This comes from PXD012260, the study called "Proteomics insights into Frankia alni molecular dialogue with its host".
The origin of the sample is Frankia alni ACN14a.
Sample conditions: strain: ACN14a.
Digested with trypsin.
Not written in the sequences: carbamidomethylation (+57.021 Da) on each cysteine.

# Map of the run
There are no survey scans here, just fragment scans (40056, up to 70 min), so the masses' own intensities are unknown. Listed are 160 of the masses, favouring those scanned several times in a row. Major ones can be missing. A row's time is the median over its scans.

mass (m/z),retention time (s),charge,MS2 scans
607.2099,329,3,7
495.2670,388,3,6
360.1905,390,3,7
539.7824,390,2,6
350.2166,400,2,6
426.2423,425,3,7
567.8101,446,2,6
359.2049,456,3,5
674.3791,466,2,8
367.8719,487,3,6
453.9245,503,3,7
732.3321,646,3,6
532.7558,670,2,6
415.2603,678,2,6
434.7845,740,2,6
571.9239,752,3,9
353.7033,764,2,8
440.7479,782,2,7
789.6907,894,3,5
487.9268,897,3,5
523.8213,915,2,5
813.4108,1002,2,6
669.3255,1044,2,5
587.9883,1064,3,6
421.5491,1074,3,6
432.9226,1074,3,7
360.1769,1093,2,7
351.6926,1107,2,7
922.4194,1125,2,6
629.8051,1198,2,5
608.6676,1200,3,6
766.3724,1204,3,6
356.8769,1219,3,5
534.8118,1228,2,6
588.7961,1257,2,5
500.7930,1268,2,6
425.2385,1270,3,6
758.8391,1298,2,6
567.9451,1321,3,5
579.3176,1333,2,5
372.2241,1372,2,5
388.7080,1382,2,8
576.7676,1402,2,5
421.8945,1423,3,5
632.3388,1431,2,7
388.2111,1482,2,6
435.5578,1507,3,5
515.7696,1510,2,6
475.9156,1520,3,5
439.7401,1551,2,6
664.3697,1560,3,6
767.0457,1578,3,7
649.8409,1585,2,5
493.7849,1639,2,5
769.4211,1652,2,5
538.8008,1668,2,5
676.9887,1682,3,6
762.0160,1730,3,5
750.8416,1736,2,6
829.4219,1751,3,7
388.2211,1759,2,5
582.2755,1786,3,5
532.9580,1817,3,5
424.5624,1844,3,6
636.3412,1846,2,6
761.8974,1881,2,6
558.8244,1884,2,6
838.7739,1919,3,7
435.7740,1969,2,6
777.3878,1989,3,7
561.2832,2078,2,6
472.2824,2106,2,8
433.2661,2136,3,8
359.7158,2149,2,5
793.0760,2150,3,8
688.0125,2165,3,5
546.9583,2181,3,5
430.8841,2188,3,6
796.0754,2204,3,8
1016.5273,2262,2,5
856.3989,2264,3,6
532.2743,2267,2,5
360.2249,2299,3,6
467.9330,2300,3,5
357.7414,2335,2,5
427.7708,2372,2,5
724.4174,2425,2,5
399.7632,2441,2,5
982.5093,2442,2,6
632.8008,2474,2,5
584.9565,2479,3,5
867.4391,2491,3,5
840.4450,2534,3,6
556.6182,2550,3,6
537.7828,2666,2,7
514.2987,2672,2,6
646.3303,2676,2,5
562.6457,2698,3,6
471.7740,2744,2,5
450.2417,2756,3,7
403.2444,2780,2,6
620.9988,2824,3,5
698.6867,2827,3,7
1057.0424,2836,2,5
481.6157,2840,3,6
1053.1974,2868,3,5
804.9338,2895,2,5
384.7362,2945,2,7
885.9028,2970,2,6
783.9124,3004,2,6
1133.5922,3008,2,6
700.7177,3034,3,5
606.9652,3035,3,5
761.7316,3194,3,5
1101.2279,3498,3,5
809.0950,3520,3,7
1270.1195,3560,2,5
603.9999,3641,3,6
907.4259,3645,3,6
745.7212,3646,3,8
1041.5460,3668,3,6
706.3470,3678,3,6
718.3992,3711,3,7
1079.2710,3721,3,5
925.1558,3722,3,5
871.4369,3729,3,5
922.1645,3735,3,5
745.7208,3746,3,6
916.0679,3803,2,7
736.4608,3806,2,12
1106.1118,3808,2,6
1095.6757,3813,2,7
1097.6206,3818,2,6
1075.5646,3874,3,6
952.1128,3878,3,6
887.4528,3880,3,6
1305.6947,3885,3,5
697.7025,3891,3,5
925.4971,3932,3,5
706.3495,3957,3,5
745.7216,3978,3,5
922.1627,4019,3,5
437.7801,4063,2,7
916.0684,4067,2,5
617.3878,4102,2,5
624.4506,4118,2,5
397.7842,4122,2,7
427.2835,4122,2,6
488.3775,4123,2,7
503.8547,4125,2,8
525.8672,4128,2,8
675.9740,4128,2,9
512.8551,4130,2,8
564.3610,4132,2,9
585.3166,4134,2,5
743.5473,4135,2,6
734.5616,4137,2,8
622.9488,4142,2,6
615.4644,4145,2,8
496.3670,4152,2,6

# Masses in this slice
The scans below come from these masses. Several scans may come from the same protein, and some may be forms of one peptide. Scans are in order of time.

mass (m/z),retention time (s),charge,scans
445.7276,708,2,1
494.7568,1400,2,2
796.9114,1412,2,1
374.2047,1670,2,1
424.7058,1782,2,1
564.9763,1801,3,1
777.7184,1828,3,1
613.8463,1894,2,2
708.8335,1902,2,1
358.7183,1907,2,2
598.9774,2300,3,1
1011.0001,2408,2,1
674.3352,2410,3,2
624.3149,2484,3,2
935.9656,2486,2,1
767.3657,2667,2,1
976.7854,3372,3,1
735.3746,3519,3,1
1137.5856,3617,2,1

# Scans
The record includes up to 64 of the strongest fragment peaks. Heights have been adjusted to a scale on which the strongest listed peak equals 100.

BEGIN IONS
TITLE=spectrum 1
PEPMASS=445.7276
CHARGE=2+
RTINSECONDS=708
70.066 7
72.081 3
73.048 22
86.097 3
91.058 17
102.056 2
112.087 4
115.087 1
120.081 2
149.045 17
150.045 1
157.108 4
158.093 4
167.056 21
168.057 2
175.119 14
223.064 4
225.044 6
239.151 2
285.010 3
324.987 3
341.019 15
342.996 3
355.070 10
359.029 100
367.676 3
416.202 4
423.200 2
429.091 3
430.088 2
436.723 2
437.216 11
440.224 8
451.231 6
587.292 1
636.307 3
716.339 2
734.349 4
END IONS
Top hit: RPADFER
Certainty: 0.98
Ion assignments: y1+ +R at 175.119; y3+ +FE at 451.231; y6+ +PAD at 734.349; y6++ at 367.676; b4+ at 440.224; b5+ +F at 587.292; b6+ +E at 716.339; y1-H2O+ at 157.108; y1-NH3+ at 158.093; b4-NH3+ at 423.200; precursor-H2O++ at 436.723; precursor-NH3++ at 437.216; immonium P at 70.066; immonium E at 102.056; immonium R-NH3 at 112.087; immonium F at 120.081

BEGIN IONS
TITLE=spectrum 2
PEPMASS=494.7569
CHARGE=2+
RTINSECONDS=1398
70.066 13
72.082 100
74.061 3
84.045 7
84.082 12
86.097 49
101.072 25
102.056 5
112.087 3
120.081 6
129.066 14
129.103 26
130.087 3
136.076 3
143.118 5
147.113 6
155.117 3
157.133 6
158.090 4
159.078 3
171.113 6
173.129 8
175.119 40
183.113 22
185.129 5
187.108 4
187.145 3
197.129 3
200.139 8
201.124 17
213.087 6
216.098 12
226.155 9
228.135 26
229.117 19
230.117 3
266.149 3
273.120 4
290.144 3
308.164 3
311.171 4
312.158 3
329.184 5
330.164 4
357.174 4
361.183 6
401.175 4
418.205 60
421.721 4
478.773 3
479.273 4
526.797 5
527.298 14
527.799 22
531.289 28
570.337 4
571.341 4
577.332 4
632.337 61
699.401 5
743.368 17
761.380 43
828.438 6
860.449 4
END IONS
Top hit: GAVETLGADR
Certainty: 0.99
Ion assignments: y1+ +R at 175.119; y2+ +D at 290.144; y3+ +A at 361.183; y4+ +G at 418.205; y5+ +L at 531.289; y5++ at 266.149; y6+ +T at 632.337; y7+ +E at 761.380; y8+ +V at 860.449; b2+ +GA at 129.066; b3+ +V at 228.135; b4+ +E at 357.174; y1-NH3+ at 158.090; y2-NH3+ at 273.120; y4-NH3+ at 401.175; y7-H2O+ at 743.368; y8-H2O++ at 421.721; a2+ at 101.072; a3+ at 200.139; a4+ at 329.184; internal AV-CO at 143.118; internal AV at 171.113; internal VE-CO at 201.124; internal VE at 229.117; internal VET-H2O at 312.158; internal VET at 330.164; immonium V at 72.082; immonium T at 74.061; immonium E-H2O at 84.045; immonium L/I at 86.097; immonium E at 102.056; immonium R-NH3 at 112.087

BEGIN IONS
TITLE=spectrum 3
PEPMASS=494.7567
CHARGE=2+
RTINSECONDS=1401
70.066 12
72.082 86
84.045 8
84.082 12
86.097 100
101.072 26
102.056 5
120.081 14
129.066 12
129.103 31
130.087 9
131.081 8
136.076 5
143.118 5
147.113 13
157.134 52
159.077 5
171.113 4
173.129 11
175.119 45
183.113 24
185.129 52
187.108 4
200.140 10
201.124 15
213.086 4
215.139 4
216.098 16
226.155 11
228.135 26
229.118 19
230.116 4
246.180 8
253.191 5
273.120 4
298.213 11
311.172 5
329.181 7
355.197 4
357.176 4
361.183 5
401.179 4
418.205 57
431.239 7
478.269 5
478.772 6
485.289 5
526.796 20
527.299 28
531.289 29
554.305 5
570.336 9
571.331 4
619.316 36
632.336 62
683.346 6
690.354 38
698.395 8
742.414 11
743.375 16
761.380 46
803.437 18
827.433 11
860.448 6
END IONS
The same precursor as scan 2 and at about the same time. Shared peaks include that scan's b4+, y1+, y3+, y4+, y5+, y6+, y7+ and y8+.
Top hit: GAVETLGADR
Certainty: 0.99
Ion assignments: y1+ +R at 175.119; y3+ +AD at 361.183; y4+ +G at 418.205; y5+ +L at 531.289; y6+ +T at 632.336; y7+ +E at 761.380; y8+ +V at 860.448; b2+ +GA at 129.066; b3+ +V at 228.135; b4+ +E at 357.176; y2-NH3+ at 273.120; y4-NH3+ at 401.179; y7-H2O+ at 743.375; a2+ at 101.072; a3+ at 200.140; a4+ at 329.181; internal AV-CO at 143.118; internal AV at 171.113; internal VE-CO at 201.124; internal TL at 215.139; internal VE at 229.118; immonium V at 72.082; immonium E-H2O at 84.045; immonium L/I at 86.097; immonium E at 102.056
Further peaks fit a co-eluting peptide: ALLASTAQGR, 2+, precursor 494.28. Ions: b2+ at 185.129; b3+ at 298.213; y4+ at 431.239; y6+ at 619.316; y7+ at 690.354; y8+ at 803.437

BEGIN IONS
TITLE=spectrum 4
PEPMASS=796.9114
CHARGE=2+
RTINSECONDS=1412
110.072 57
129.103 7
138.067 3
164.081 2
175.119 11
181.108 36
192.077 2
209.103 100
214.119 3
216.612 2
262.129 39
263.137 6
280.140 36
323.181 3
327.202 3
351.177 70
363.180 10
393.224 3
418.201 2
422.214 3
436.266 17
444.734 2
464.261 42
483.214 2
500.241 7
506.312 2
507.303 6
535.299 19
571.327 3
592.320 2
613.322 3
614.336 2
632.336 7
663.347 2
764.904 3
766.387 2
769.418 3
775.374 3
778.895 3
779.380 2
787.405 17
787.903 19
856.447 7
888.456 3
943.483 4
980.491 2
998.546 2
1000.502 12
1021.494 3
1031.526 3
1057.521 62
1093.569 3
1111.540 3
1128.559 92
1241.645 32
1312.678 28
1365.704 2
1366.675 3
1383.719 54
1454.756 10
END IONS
Top hit: no reliable match

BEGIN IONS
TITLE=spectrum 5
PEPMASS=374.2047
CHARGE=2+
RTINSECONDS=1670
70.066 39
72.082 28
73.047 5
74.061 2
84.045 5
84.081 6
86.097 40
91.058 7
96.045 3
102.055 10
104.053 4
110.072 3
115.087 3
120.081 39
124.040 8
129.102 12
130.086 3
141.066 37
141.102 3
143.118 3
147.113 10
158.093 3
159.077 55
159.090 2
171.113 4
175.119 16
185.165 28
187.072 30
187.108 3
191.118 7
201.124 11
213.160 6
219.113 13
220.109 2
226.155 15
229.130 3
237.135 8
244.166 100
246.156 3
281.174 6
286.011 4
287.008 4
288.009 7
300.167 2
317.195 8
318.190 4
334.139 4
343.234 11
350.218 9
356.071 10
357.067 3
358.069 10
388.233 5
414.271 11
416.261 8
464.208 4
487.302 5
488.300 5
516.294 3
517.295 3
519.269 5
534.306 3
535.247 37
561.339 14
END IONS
Top hit: GEFAVPK
Certainty: 0.99
Ion assignments: y1+ +K at 147.113; y2+ +P at 244.166; y3+ +V at 343.234; y4+ +A at 414.271; y5+ +F at 561.339; y5++ at 281.174; b2+ +GE at 187.072; b3+ +F at 334.139; y1-H2O+ at 129.102; y1-NH3+ at 130.086; y2-H2O+ at 226.155; a2+ at 159.077; internal AV-CO at 143.118; internal AV at 171.113; internal FA-CO at 191.118; internal FA at 219.113; immonium P at 70.066; immonium V at 72.082; immonium E-H2O at 84.045; immonium K-NH3 at 84.081; immonium E at 102.055; immonium F at 120.081
Further peaks fit a co-eluting peptide: VHLPSPAVAAR, 3+, precursor 373.22. Ions: y1+ at 175.119; b2+ at 237.135; y2+ at 246.156; y3+ at 317.195; b3+ at 350.218; y4+ at 416.261; y5+ at 487.302; b5+ at 534.306

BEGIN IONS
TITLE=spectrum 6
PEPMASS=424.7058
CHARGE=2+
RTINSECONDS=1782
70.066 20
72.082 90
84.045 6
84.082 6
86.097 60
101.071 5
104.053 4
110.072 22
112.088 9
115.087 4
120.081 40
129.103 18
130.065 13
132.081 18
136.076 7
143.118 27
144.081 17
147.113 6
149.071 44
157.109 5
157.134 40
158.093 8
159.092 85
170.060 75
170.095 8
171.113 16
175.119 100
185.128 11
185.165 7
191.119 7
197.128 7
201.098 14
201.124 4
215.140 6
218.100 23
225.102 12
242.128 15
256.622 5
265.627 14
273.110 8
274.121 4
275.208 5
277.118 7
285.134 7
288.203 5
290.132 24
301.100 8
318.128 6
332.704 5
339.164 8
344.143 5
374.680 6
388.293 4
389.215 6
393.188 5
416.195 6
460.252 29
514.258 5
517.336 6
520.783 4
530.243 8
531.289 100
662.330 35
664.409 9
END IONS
Top hit: WMAAVDR
Certainty: 0.99
Ion assignments: y1+ +R at 175.119; y3+ +VD at 389.215; y4+ +A at 460.252; y5+ +A at 531.289; y6+ +M at 662.330; b2+ +WM at 318.128; y1-H2O+ at 157.109; y1-NH3+ at 158.093; y5-NH3+ at 514.258; a2+ at 290.132; precursor-NH3++ at 416.195; internal AV-CO at 143.118; internal AV at 171.113; internal MAA at 274.121; immonium V at 72.082; immonium M at 104.053; immonium R-NH3 at 112.088; immonium W at 159.092

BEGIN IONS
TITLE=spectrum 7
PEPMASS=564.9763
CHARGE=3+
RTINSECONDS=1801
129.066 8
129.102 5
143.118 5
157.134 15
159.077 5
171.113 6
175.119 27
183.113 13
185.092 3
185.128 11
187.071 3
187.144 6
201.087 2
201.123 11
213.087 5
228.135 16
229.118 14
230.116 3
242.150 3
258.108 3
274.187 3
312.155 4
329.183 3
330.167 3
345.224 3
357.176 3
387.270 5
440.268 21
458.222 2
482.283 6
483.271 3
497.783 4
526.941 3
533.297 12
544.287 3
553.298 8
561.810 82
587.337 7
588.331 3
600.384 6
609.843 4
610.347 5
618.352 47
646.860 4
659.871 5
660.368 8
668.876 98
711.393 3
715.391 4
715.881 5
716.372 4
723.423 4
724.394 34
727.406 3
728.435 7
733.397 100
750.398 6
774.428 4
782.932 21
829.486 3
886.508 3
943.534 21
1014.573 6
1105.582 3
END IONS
Compared with scan 2, the neutral mass is about 704.41 Da heavier. Shared peaks include scan 2's b2+, b3+, b4+ and y1+. Moved by the same mass, divided by the ion's charge: that scan's y5++ to 618.352 (y11++ here).
Top hit: GAVETLGADRLQHGIR
Certainty: 0.99
Ion assignments: y1+ +R at 175.119; y3+ +GI at 345.224; y4+ +H at 482.283; y5+ +Q at 610.347; y6+ +L at 723.423; y7++ +R at 440.268; y8++ +D at 497.783; y9++ +A at 533.297; y10++ +G at 561.810; y11++ +L at 618.352; y12++ +T at 668.876; y13++ +E at 733.397; y14++ +V at 782.932; b2+ +GA at 129.066; b3+ +V at 228.135; b4+ +E at 357.176; b5+ +T at 458.222; y10-NH3+ at 1105.582; y11-NH3++ at 609.843; y12-H2O++ at 659.871; y12-NH3++ at 660.368; y13-H2O++ at 724.394; b6-H2O+ at 553.298; a4+ at 329.183; internal AV-CO at 143.118; internal AD-CO at 159.077; internal AV at 171.113; internal AD at 187.071; internal VE-CO at 201.123; internal VE at 229.118; internal LQ at 242.150; internal VET-H2O at 312.155; internal VET at 330.167

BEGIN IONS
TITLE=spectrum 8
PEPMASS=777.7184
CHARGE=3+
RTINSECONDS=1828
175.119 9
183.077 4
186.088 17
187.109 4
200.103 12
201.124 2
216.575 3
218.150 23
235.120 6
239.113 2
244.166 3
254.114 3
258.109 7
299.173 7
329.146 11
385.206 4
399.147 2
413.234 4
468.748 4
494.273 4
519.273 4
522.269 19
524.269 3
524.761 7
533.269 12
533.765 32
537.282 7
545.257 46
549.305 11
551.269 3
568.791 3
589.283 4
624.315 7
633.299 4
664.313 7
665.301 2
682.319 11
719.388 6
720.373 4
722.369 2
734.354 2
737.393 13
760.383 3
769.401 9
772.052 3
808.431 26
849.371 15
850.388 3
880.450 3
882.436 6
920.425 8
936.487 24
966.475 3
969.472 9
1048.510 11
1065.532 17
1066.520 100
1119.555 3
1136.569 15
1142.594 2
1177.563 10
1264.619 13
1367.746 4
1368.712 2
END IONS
Top hit: not identified

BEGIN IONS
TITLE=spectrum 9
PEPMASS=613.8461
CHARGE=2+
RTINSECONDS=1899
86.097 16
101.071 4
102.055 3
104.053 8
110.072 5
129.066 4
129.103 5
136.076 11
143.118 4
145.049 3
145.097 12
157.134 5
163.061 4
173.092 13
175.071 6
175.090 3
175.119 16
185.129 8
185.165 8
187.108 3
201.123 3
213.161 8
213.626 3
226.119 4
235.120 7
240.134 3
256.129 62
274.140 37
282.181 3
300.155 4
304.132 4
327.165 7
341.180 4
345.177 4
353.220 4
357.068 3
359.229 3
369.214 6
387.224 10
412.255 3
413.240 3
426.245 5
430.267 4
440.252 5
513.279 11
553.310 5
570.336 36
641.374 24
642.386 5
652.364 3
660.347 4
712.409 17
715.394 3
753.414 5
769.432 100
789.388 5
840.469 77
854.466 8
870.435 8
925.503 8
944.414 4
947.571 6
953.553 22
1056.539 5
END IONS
Top hit: SSVLAGAAPQAVR
Certainty: 0.99
Ion assignments: y1+ +R at 175.119; y5+ at 570.336; y6+ +A at 641.374; y7+ +A at 712.409; y8+ +G at 769.432; y9+ +A at 840.469; y10+ +L at 953.553; b2+ +SS at 175.071; b3+ +V at 274.140; b4+ +L at 387.224; y5-NH3+ at 553.310; b3-H2O+ at 256.129; b4-H2O+ at 369.214; b5-H2O+ at 440.252; a4+ at 359.229; internal AG at 129.066; internal LA-CO at 157.134; internal LA at 185.129; internal VL-CO at 185.165; internal SV at 187.108; internal VL at 213.161; internal PQ at 226.119; internal AAP at 240.134; immonium L/I at 86.097; immonium Q at 101.071
Further peaks fit a co-eluting peptide: TAMATTGYATLK, 2+, precursor 614.82. Ions: b2+ at 173.092; b3+ at 304.132; y6+ at 652.364; y7+ at 753.414; y8+ at 854.466; y9+ at 925.503; y10+ at 1056.539

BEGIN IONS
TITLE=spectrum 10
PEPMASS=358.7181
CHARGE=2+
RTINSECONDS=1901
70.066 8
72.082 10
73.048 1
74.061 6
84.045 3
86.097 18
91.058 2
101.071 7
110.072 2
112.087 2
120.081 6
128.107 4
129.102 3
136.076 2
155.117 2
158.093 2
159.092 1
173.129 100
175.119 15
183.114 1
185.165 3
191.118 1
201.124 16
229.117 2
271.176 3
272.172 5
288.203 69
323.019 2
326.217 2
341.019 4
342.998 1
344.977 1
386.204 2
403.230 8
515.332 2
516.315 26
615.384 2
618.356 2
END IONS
Top hit: TVALANK
Certainty: 0.70
Also possible: TVLAANK (prob. 0.10)
Ion assignments, taking the likeliest candidate: y5+ at 516.315; y6+ +V at 615.384; b2+ +TV at 201.124; y1-H2O+ at 129.102; b2-H2O+ at 183.114; a1+ at 74.061; a2+ at 173.129; immonium V at 72.082; immonium L/I at 86.097

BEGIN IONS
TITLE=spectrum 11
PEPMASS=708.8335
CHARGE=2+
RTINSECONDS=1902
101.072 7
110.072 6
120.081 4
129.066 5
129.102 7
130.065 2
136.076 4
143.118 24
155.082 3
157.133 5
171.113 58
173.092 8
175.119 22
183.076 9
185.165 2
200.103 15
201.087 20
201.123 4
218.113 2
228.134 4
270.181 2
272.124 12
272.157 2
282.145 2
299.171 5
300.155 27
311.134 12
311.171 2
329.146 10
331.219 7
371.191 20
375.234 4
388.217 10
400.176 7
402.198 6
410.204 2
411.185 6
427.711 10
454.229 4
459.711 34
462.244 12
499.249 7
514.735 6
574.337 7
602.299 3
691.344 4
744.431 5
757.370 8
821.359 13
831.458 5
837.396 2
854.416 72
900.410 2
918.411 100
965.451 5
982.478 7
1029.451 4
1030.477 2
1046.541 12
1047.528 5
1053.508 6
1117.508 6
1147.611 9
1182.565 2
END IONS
Top hit: VAEAQPPM[+15.9949]DWTR
Certainty: 0.99
Ion assignments: y1+ +R at 175.119; y3+ +WT at 462.244; y6+ +PM[+15.9949]D at 821.359; y6++ at 411.185; y7+ +P at 918.411; y7++ at 459.711; y9+ +AQ at 1117.508; b2+ +VA at 171.113; b3+ +E at 300.155; b4+ +A at 371.191; b5+ +Q at 499.249; y7-CH4SO+ at 854.416; y7-H2O+ at 900.410; y7-CH4SO++ at 427.711; y8-CH4SO+ at 982.478; y8-NH3+ at 1029.451; y8-H2O++ at 514.735; y9-CH4SO+ at 1053.508; b3-H2O+ at 282.145; a2+ at 143.118; a3+ at 272.157; internal AE-CO at 173.092; internal AE-H2O at 183.076; internal AQ at 200.103; internal AE at 201.087; internal AEA at 272.124; internal EAQ-H2O at 311.134; internal EAQ at 329.146; immonium Q at 101.072

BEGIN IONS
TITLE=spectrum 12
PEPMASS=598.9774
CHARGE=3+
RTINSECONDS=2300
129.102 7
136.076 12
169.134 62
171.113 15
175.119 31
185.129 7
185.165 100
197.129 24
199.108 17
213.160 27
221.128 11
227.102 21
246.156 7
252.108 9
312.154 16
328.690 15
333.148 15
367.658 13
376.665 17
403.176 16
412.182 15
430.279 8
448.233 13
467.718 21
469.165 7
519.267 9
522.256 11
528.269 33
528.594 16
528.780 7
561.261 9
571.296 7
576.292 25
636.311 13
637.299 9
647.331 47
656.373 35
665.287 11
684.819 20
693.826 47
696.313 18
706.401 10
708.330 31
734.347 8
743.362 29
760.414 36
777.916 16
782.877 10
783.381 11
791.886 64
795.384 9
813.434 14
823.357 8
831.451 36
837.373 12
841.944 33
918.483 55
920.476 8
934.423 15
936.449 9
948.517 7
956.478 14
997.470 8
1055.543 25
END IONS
Top hit: LVPVDSEHSALAQCLR
Certainty: 0.99
Ion assignments: y1+ +R at 175.119; y3+ +CL at 448.233; y4+ +Q at 576.292; y5+ +A at 647.331; y6+ +L at 760.414; y7+ +A at 831.451; y8+ +S at 918.483; y9+ +H at 1055.543; y11++ +SE at 636.311; y12++ +D at 693.826; y13++ +V at 743.362; y14++ +P at 791.886; b2+ +LV at 213.160; y9-H2O++ at 519.267; y12-H2O++ at 684.819; y13-H2O++ at 734.347; y14-H2O++ at 782.877; a2+ at 185.165; internal VP-CO at 169.134; internal AL at 185.129; internal VP at 197.129; internal PVD at 312.154; internal DSEH at 469.165; internal PVDSEH at 665.287; y14-H2O++ isotope at 783.381

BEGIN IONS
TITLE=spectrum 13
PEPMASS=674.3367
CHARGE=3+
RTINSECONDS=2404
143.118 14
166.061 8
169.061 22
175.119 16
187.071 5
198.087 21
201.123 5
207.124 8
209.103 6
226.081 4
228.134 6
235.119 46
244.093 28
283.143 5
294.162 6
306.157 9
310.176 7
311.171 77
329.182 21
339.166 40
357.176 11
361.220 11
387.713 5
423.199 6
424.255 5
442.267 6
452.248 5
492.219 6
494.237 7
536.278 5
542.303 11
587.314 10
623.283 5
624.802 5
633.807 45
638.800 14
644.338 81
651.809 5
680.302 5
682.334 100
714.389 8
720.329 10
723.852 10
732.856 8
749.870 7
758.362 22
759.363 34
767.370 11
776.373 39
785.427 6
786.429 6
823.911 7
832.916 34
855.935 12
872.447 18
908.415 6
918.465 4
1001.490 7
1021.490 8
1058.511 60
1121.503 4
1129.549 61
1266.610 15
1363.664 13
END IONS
Top hit: EGGLLSTPHAGELDGPESVR
Certainty: 0.99
Ion assignments: y1+ +R at 175.119; y3+ +SV at 361.220; y5+ +PE at 587.314; y5++ at 294.162; y6+ +G at 644.338; y7+ +D at 759.363; y8+ +L at 872.447; y9+ +E at 1001.490; y10+ +G at 1058.511; y11+ +A at 1129.549; y12+ +H at 1266.610; y12++ at 633.807; y13+ +P at 1363.664; y13++ at 682.334; y14++ +T at 732.856; y15++ +S at 776.373; y16++ +L at 832.916; b2+ +EG at 187.071; b3+ +G at 244.093; b4+ +L at 357.176; y12-H2O++ at 624.802; y14-H2O++ at 723.852; y15-H2O++ at 767.370; y16-H2O++ at 823.911; b2-H2O+ at 169.061; b3-H2O+ at 226.081; b4-H2O+ at 339.166; b5-H2O+ at 452.248; a4+ at 329.182; internal LS at 201.123; internal PH-CO at 207.124; internal HA at 209.103; internal GGL at 228.134; internal PH at 235.119; internal PHA at 306.157; internal STPH at 423.199; internal PHAGE at 492.219

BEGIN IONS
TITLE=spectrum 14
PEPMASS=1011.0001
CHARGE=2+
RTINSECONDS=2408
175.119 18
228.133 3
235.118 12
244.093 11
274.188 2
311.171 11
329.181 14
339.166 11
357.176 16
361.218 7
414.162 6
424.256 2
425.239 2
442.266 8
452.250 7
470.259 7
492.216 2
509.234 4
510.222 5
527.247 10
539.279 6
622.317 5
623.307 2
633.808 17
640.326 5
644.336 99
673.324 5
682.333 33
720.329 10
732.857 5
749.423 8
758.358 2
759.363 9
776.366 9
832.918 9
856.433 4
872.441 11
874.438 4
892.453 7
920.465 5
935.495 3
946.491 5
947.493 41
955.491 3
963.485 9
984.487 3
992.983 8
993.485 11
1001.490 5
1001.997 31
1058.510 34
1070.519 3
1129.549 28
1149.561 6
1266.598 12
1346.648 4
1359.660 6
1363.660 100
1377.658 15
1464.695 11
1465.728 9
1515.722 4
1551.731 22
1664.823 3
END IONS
The same neutral mass as scan 13, in a different charge state and at about the same time. Recurring here: scan 13's y11+, y12+, y12++, y13+, y13++, y14++, y15++ and y16++.
Top hit: EGGLLSTPHAGELDGPESVR
Certainty: 0.99
Ion assignments: y1+ +R at 175.119; y2+ +V at 274.188; y3+ +S at 361.218; y6+ +GPE at 644.336; y7+ +D at 759.363; y8+ +L at 872.441; y9+ +E at 1001.490; y10+ +G at 1058.510; y11+ +A at 1129.549; y12+ +H at 1266.598; y12++ at 633.808; y13+ +P at 1363.660; y13++ at 682.333; y14+ +T at 1464.695; y14++ at 732.857; y15+ +S at 1551.731; y15++ at 776.366; y16+ +L at 1664.823; y16++ at 832.918; y19++ +GGL at 946.491; b3+ +EGG at 244.093; b4+ +L at 357.176; b5+ +L at 470.259; b9+ at 892.453; b10+ +A at 963.485; b12+ +GE at 1149.561; b14+ +LD at 1377.658; y13-NH3+ at 1346.648; y13-H2O++ at 673.324; b4-H2O+ at 339.166; b5-H2O+ at 452.250; b6-H2O+ at 539.279; b7-H2O+ at 640.326; b9-H2O+ at 874.438; b14-H2O+ at 1359.660; a4+ at 329.181; a5+ at 442.266; a10+ at 935.495; precursor-H2O++ at 1001.997; internal GGL at 228.133; internal PH at 235.118; internal PHAGE at 492.216

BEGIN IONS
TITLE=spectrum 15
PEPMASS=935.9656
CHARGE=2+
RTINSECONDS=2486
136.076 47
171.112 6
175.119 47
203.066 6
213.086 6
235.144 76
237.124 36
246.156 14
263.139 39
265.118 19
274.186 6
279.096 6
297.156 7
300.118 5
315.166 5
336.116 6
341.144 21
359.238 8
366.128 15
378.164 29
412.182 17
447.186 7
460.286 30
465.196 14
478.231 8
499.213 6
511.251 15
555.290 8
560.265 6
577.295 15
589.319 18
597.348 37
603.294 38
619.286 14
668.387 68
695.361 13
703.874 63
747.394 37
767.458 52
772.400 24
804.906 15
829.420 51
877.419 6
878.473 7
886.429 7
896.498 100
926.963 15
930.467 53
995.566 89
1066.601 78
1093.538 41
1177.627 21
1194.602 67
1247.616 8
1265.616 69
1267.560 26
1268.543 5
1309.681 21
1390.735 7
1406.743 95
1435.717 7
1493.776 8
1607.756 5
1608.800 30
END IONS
Top hit: VYDSPDQAVEVAHTALR
Certainty: 0.99
Ion assignments: y1+ +R at 175.119; y3+ +AL at 359.238; y4+ +T at 460.286; y5+ +H at 597.348; y6+ +A at 668.387; y7+ +V at 767.458; y8+ +E at 896.498; y9+ +V at 995.566; y10+ +A at 1066.601; y12+ +DQ at 1309.681; y13+ +P at 1406.743; y13++ at 703.874; y14+ +S at 1493.776; y14++ at 747.394; y15+ +D at 1608.800; y15++ at 804.906; y16++ +Y at 886.429; b2+ +VY at 263.139; b3+ +D at 378.164; b4+ +S at 465.196; y8-H2O+ at 878.473; y11-NH3+ at 1177.627; y11-NH3++ at 589.319; y13-NH3++ at 695.361; y16-H2O++ at 877.419; b4-H2O+ at 447.186; a2+ at 235.144; precursor-H2O++ at 926.963; internal AV at 171.112; internal DS at 203.066; internal PD at 213.086; internal YD at 279.096; internal DSP at 300.118; internal PDQ at 341.144; internal YDS at 366.128; internal PDQA at 412.182; internal PDQAV at 511.251; immonium Y at 136.076
Further peaks fit a co-eluting peptide: VYGDGIATYTGPASAAEAR, 2+, precursor 935.45. Ions: y2+ at 246.156; y8+ at 772.400; y9+ at 829.420; y10+ at 930.467; y13+ at 1265.616; y15+ at 1435.717

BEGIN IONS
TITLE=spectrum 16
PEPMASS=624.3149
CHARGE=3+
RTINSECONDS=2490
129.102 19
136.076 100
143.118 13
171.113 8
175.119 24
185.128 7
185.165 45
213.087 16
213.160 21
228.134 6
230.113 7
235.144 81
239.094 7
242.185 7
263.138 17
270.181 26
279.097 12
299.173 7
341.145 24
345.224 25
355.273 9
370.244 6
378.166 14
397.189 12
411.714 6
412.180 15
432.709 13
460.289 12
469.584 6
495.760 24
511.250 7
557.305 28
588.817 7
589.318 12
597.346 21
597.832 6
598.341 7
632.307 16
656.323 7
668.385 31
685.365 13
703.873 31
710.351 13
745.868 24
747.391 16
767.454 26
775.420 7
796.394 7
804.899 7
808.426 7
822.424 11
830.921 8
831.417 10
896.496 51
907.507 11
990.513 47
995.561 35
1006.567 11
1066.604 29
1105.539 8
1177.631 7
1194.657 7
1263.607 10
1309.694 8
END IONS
The same neutral mass as scan 15, in a different charge state and at about the same time. Shared peaks include scan 15's y7+, y8+, y9+, y10+, y12+, y13++, y14++ and y15++.
Top hit: VYDSPDQAVEVAHTALR
Certainty: 0.99
Ion assignments: y1+ +R at 175.119; y4+ +TAL at 460.289; y5+ +H at 597.346; y5++ at 299.173; y6+ +A at 668.385; y7+ +V at 767.454; y8+ +E at 896.496; y9+ +V at 995.561; y10+ +A at 1066.604; y11+ +Q at 1194.657; y11++ at 597.832; y12+ +D at 1309.694; y13++ +P at 703.873; y14++ +S at 747.391; y15++ +D at 804.899; b2+ +VY at 263.138; b3+ +D at 378.166; y11-NH3+ at 1177.631; y11-NH3++ at 589.318; y15-NH3++ at 796.394; a2+ at 235.144; internal AV-CO at 143.118; internal AV at 171.113; internal AL at 185.128; internal PD at 213.087; internal YD at 279.097; internal PDQ at 341.145; internal PDQA at 412.180; internal PDQAV at 511.250; immonium Y at 136.076

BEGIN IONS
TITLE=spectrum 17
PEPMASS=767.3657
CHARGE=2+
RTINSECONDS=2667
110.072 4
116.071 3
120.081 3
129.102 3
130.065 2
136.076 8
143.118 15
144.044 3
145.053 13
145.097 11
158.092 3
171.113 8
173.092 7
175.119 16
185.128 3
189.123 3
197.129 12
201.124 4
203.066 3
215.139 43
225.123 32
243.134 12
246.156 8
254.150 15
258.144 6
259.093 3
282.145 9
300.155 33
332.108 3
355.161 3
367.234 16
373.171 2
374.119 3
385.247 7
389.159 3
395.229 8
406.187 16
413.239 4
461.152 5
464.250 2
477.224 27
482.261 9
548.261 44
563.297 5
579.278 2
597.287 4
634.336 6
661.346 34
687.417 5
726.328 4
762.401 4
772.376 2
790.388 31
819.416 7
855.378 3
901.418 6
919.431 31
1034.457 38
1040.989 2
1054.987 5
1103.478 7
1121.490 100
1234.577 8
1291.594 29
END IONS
Top hit: ELGLSDEELAACAR
Certainty: 0.99
Ion assignments: y1+ +R at 175.119; y2+ +A at 246.156; y3+ +C at 406.187; y4+ +A at 477.224; y5+ +A at 548.261; y6+ +L at 661.346; y7+ +E at 790.388; y8+ +E at 919.431; y9+ +D at 1034.457; y10+ +S at 1121.490; y11+ +L at 1234.577; y12+ +G at 1291.594; b2+ +EL at 243.134; b3+ +G at 300.155; b4+ +L at 413.239; y1-NH3+ at 158.092; y3-NH3+ at 389.159; y7-H2O+ at 772.376; y8-H2O+ at 901.418; y10-H2O+ at 1103.478; b2-H2O+ at 225.123; b3-H2O+ at 282.145; b4-H2O+ at 395.229; b5-H2O+ at 482.261; b6-H2O+ at 597.287; b7-H2O+ at 726.328; b8-H2O+ at 855.378; a2+ at 215.139; a4+ at 385.247; internal LG-CO at 143.118; internal LG at 171.113; internal LA at 185.128; internal LS at 201.124; internal SD at 203.066; internal GLS at 258.144; internal EE at 259.093; internal SDE at 332.108; internal GLSD at 373.171; internal DEE at 374.119; internal SDEE at 461.152

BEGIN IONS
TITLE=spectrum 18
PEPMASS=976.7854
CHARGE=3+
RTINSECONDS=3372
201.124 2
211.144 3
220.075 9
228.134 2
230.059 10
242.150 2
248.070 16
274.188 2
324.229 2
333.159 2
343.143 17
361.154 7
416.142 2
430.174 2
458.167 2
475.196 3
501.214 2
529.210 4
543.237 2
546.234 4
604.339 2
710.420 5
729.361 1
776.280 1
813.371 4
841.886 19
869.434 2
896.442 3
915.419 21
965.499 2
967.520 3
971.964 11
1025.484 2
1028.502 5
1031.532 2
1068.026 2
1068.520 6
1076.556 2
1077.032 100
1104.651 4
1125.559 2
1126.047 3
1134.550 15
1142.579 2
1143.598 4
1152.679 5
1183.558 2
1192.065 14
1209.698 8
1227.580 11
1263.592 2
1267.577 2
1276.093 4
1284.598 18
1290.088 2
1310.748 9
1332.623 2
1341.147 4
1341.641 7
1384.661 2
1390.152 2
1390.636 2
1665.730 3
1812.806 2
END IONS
Top hit: CSINADDPLLFGPTCLEEYELCRR
Certainty: 0.99
Ion assignments: y4+ at 604.339; y6+ +YE at 896.442; y7+ +E at 1025.484; y12++ at 813.371; y13++ +G at 841.886; y14++ +F at 915.419; y15++ +L at 971.964; y16++ +L at 1028.502; y17++ +P at 1077.032; y18++ +D at 1134.550; y19++ +D at 1192.065; y20++ +A at 1227.580; y21++ +N at 1284.598; y22++ +I at 1341.147; y23++ +S at 1384.661; b2+ +CS at 248.070; b3+ +I at 361.154; b4+ +N at 475.196; b5+ +A at 546.234; b7+ +DD at 776.280; y13-NH3+ at 1665.730; y14-NH3+ at 1812.806; y17-H2O++ at 1068.026; y17-NH3++ at 1068.520; y19-NH3++ at 1183.558; y21-NH3++ at 1276.093; y22-NH3++ at 1332.623; b2-H2O+ at 230.059; b3-H2O+ at 343.143; b4-NH3+ at 458.167; b5-NH3+ at 529.210; a2+ at 220.075; a3+ at 333.159; internal SI at 201.124; internal PL at 211.144; internal IN at 228.134; internal PLL at 324.229; internal NADD at 416.142; y22++ isotope at 1341.641

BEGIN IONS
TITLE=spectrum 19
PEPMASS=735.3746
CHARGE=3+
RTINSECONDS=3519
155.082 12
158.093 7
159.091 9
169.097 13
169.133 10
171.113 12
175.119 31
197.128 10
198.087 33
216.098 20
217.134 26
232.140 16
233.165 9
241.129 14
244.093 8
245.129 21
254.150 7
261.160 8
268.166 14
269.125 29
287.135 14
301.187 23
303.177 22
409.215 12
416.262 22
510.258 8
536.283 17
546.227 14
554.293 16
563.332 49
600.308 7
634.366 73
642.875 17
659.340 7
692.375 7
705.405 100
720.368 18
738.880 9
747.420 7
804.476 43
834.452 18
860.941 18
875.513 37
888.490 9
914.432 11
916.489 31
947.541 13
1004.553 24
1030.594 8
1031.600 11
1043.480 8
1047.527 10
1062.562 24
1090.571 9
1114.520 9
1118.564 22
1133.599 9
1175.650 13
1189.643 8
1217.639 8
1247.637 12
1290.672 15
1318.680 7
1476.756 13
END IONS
Top hit: GGTAPAVFNAANEEAVAAFLAGR
Certainty: 0.99
Ion assignments: y1+ +R at 175.119; y2+ +G at 232.140; y3+ +A at 303.177; y4+ +L at 416.262; y5+ +F at 563.332; y6+ +A at 634.366; y7+ +A at 705.405; y8+ +V at 804.476; y9+ +A at 875.513; y10+ +E at 1004.553; y11+ +E at 1133.599; y12+ +N at 1247.637; y13+ +A at 1318.680; b3+ +GGT at 216.098; b4+ +A at 287.135; b7+ +PAV at 554.293; y1-NH3+ at 158.093; b3-H2O+ at 198.087; b4-H2O+ at 269.125; b7-H2O+ at 536.283; internal AP at 169.097; internal AV at 171.113; internal FL-CO at 233.165; internal NE at 244.093; internal FL at 261.160; internal PAV at 268.166

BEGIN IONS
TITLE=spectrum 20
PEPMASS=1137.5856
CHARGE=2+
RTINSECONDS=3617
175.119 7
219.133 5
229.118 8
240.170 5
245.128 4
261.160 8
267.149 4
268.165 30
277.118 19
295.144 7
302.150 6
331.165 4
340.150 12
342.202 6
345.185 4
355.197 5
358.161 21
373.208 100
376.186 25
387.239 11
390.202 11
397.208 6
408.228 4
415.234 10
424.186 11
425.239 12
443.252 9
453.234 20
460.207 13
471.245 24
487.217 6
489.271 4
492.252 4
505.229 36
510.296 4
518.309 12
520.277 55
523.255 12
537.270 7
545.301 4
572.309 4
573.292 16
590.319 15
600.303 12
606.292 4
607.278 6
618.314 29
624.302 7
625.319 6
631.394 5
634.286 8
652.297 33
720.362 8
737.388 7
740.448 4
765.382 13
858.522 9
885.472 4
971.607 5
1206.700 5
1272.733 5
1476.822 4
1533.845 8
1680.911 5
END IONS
Top hit: TGGFTEFGGFSDVIGGILPVFR picked at isotope +1
Certainty: 0.90
Ion assignments: y1+ +R at 175.119; y4+ +PVF at 518.309; y5+ +L at 631.394; y8+ +GGI at 858.522; y9+ +I at 971.607; y12+ +SDV at 1272.733; y14+ +GF at 1476.822; y15+ +G at 1533.845; y16+ +F at 1680.911

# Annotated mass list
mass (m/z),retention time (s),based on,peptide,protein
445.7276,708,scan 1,RPADFER,Adenosine deaminase (Adenosine aminohydrolase) (Q0RAY1)
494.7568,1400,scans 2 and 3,GAVETLGADR,Adenosine deaminase (Adenosine aminohydrolase) (Q0RAY1)
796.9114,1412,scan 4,unknown,-
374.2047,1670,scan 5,GEFAVPK,dxr
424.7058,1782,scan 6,WMAAVDR,Adenosine deaminase (Adenosine aminohydrolase) (Q0RAY1)
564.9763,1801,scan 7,GAVETLGADRLQHGIR,Adenosine deaminase (Adenosine aminohydrolase) (Q0RAY1)
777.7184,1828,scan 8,unknown,-
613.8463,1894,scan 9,SSVLAGAAPQAVR,Adenosine deaminase (Adenosine aminohydrolase) (Q0RAY1)
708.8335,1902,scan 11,VAEAQPPM[+15.9949]DWTR,dxr
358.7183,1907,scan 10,TVALANK (uncertain),"dxr, if the peptide is right"
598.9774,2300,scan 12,LVPVDSEHSALAQCLR,dxr
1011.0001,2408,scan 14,EGGLLSTPHAGELDGPESVR,Adenosine deaminase (Adenosine aminohydrolase) (Q0RAY1)
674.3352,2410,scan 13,EGGLLSTPHAGELDGPESVR,Adenosine deaminase (Adenosine aminohydrolase) (Q0RAY1)
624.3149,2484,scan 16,VYDSPDQAVEVAHTALR,Adenosine deaminase (Adenosine aminohydrolase) (Q0RAY1)
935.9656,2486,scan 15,VYDSPDQAVEVAHTALR,Adenosine deaminase (Adenosine aminohydrolase) (Q0RAY1)
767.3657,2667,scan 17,ELGLSDEELAACAR,Adenosine deaminase (Adenosine aminohydrolase) (Q0RAY1)
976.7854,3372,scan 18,CSINADDPLLFGPTCLEEYELCRR,Adenosine deaminase (Adenosine aminohydrolase) (Q0RAY1)
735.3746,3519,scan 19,GGTAPAVFNAANEEAVAAFLAGR,dxr
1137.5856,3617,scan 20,TGGFTEFGGFSDVIGGILPVFR picked at isotope +1,Adenosine deaminase (Adenosine aminohydrolase) (Q0RAY1)

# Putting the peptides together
- Scans 1, 2, 3, 6, 7, 9, 13, 14, 15, 16, 17, 18 and 20: 10 peptides of Adenosine deaminase (Adenosine aminohydrolase) (FRAAL6786, Q0RAY1). These scans cover residues 20-48, 105-128, 160-195 and 244-294 of its 317 residues.
- Scans 5, 11, 12 and 19: 4 peptides of 1-deoxy-D-xylulose 5-phosphate reductoisomerase (dxr, Q0RDR0). These scans cover residues 43-49, 117-132, 251-262 and 289-311 of its 363 residues. Scan 10 may belong here too.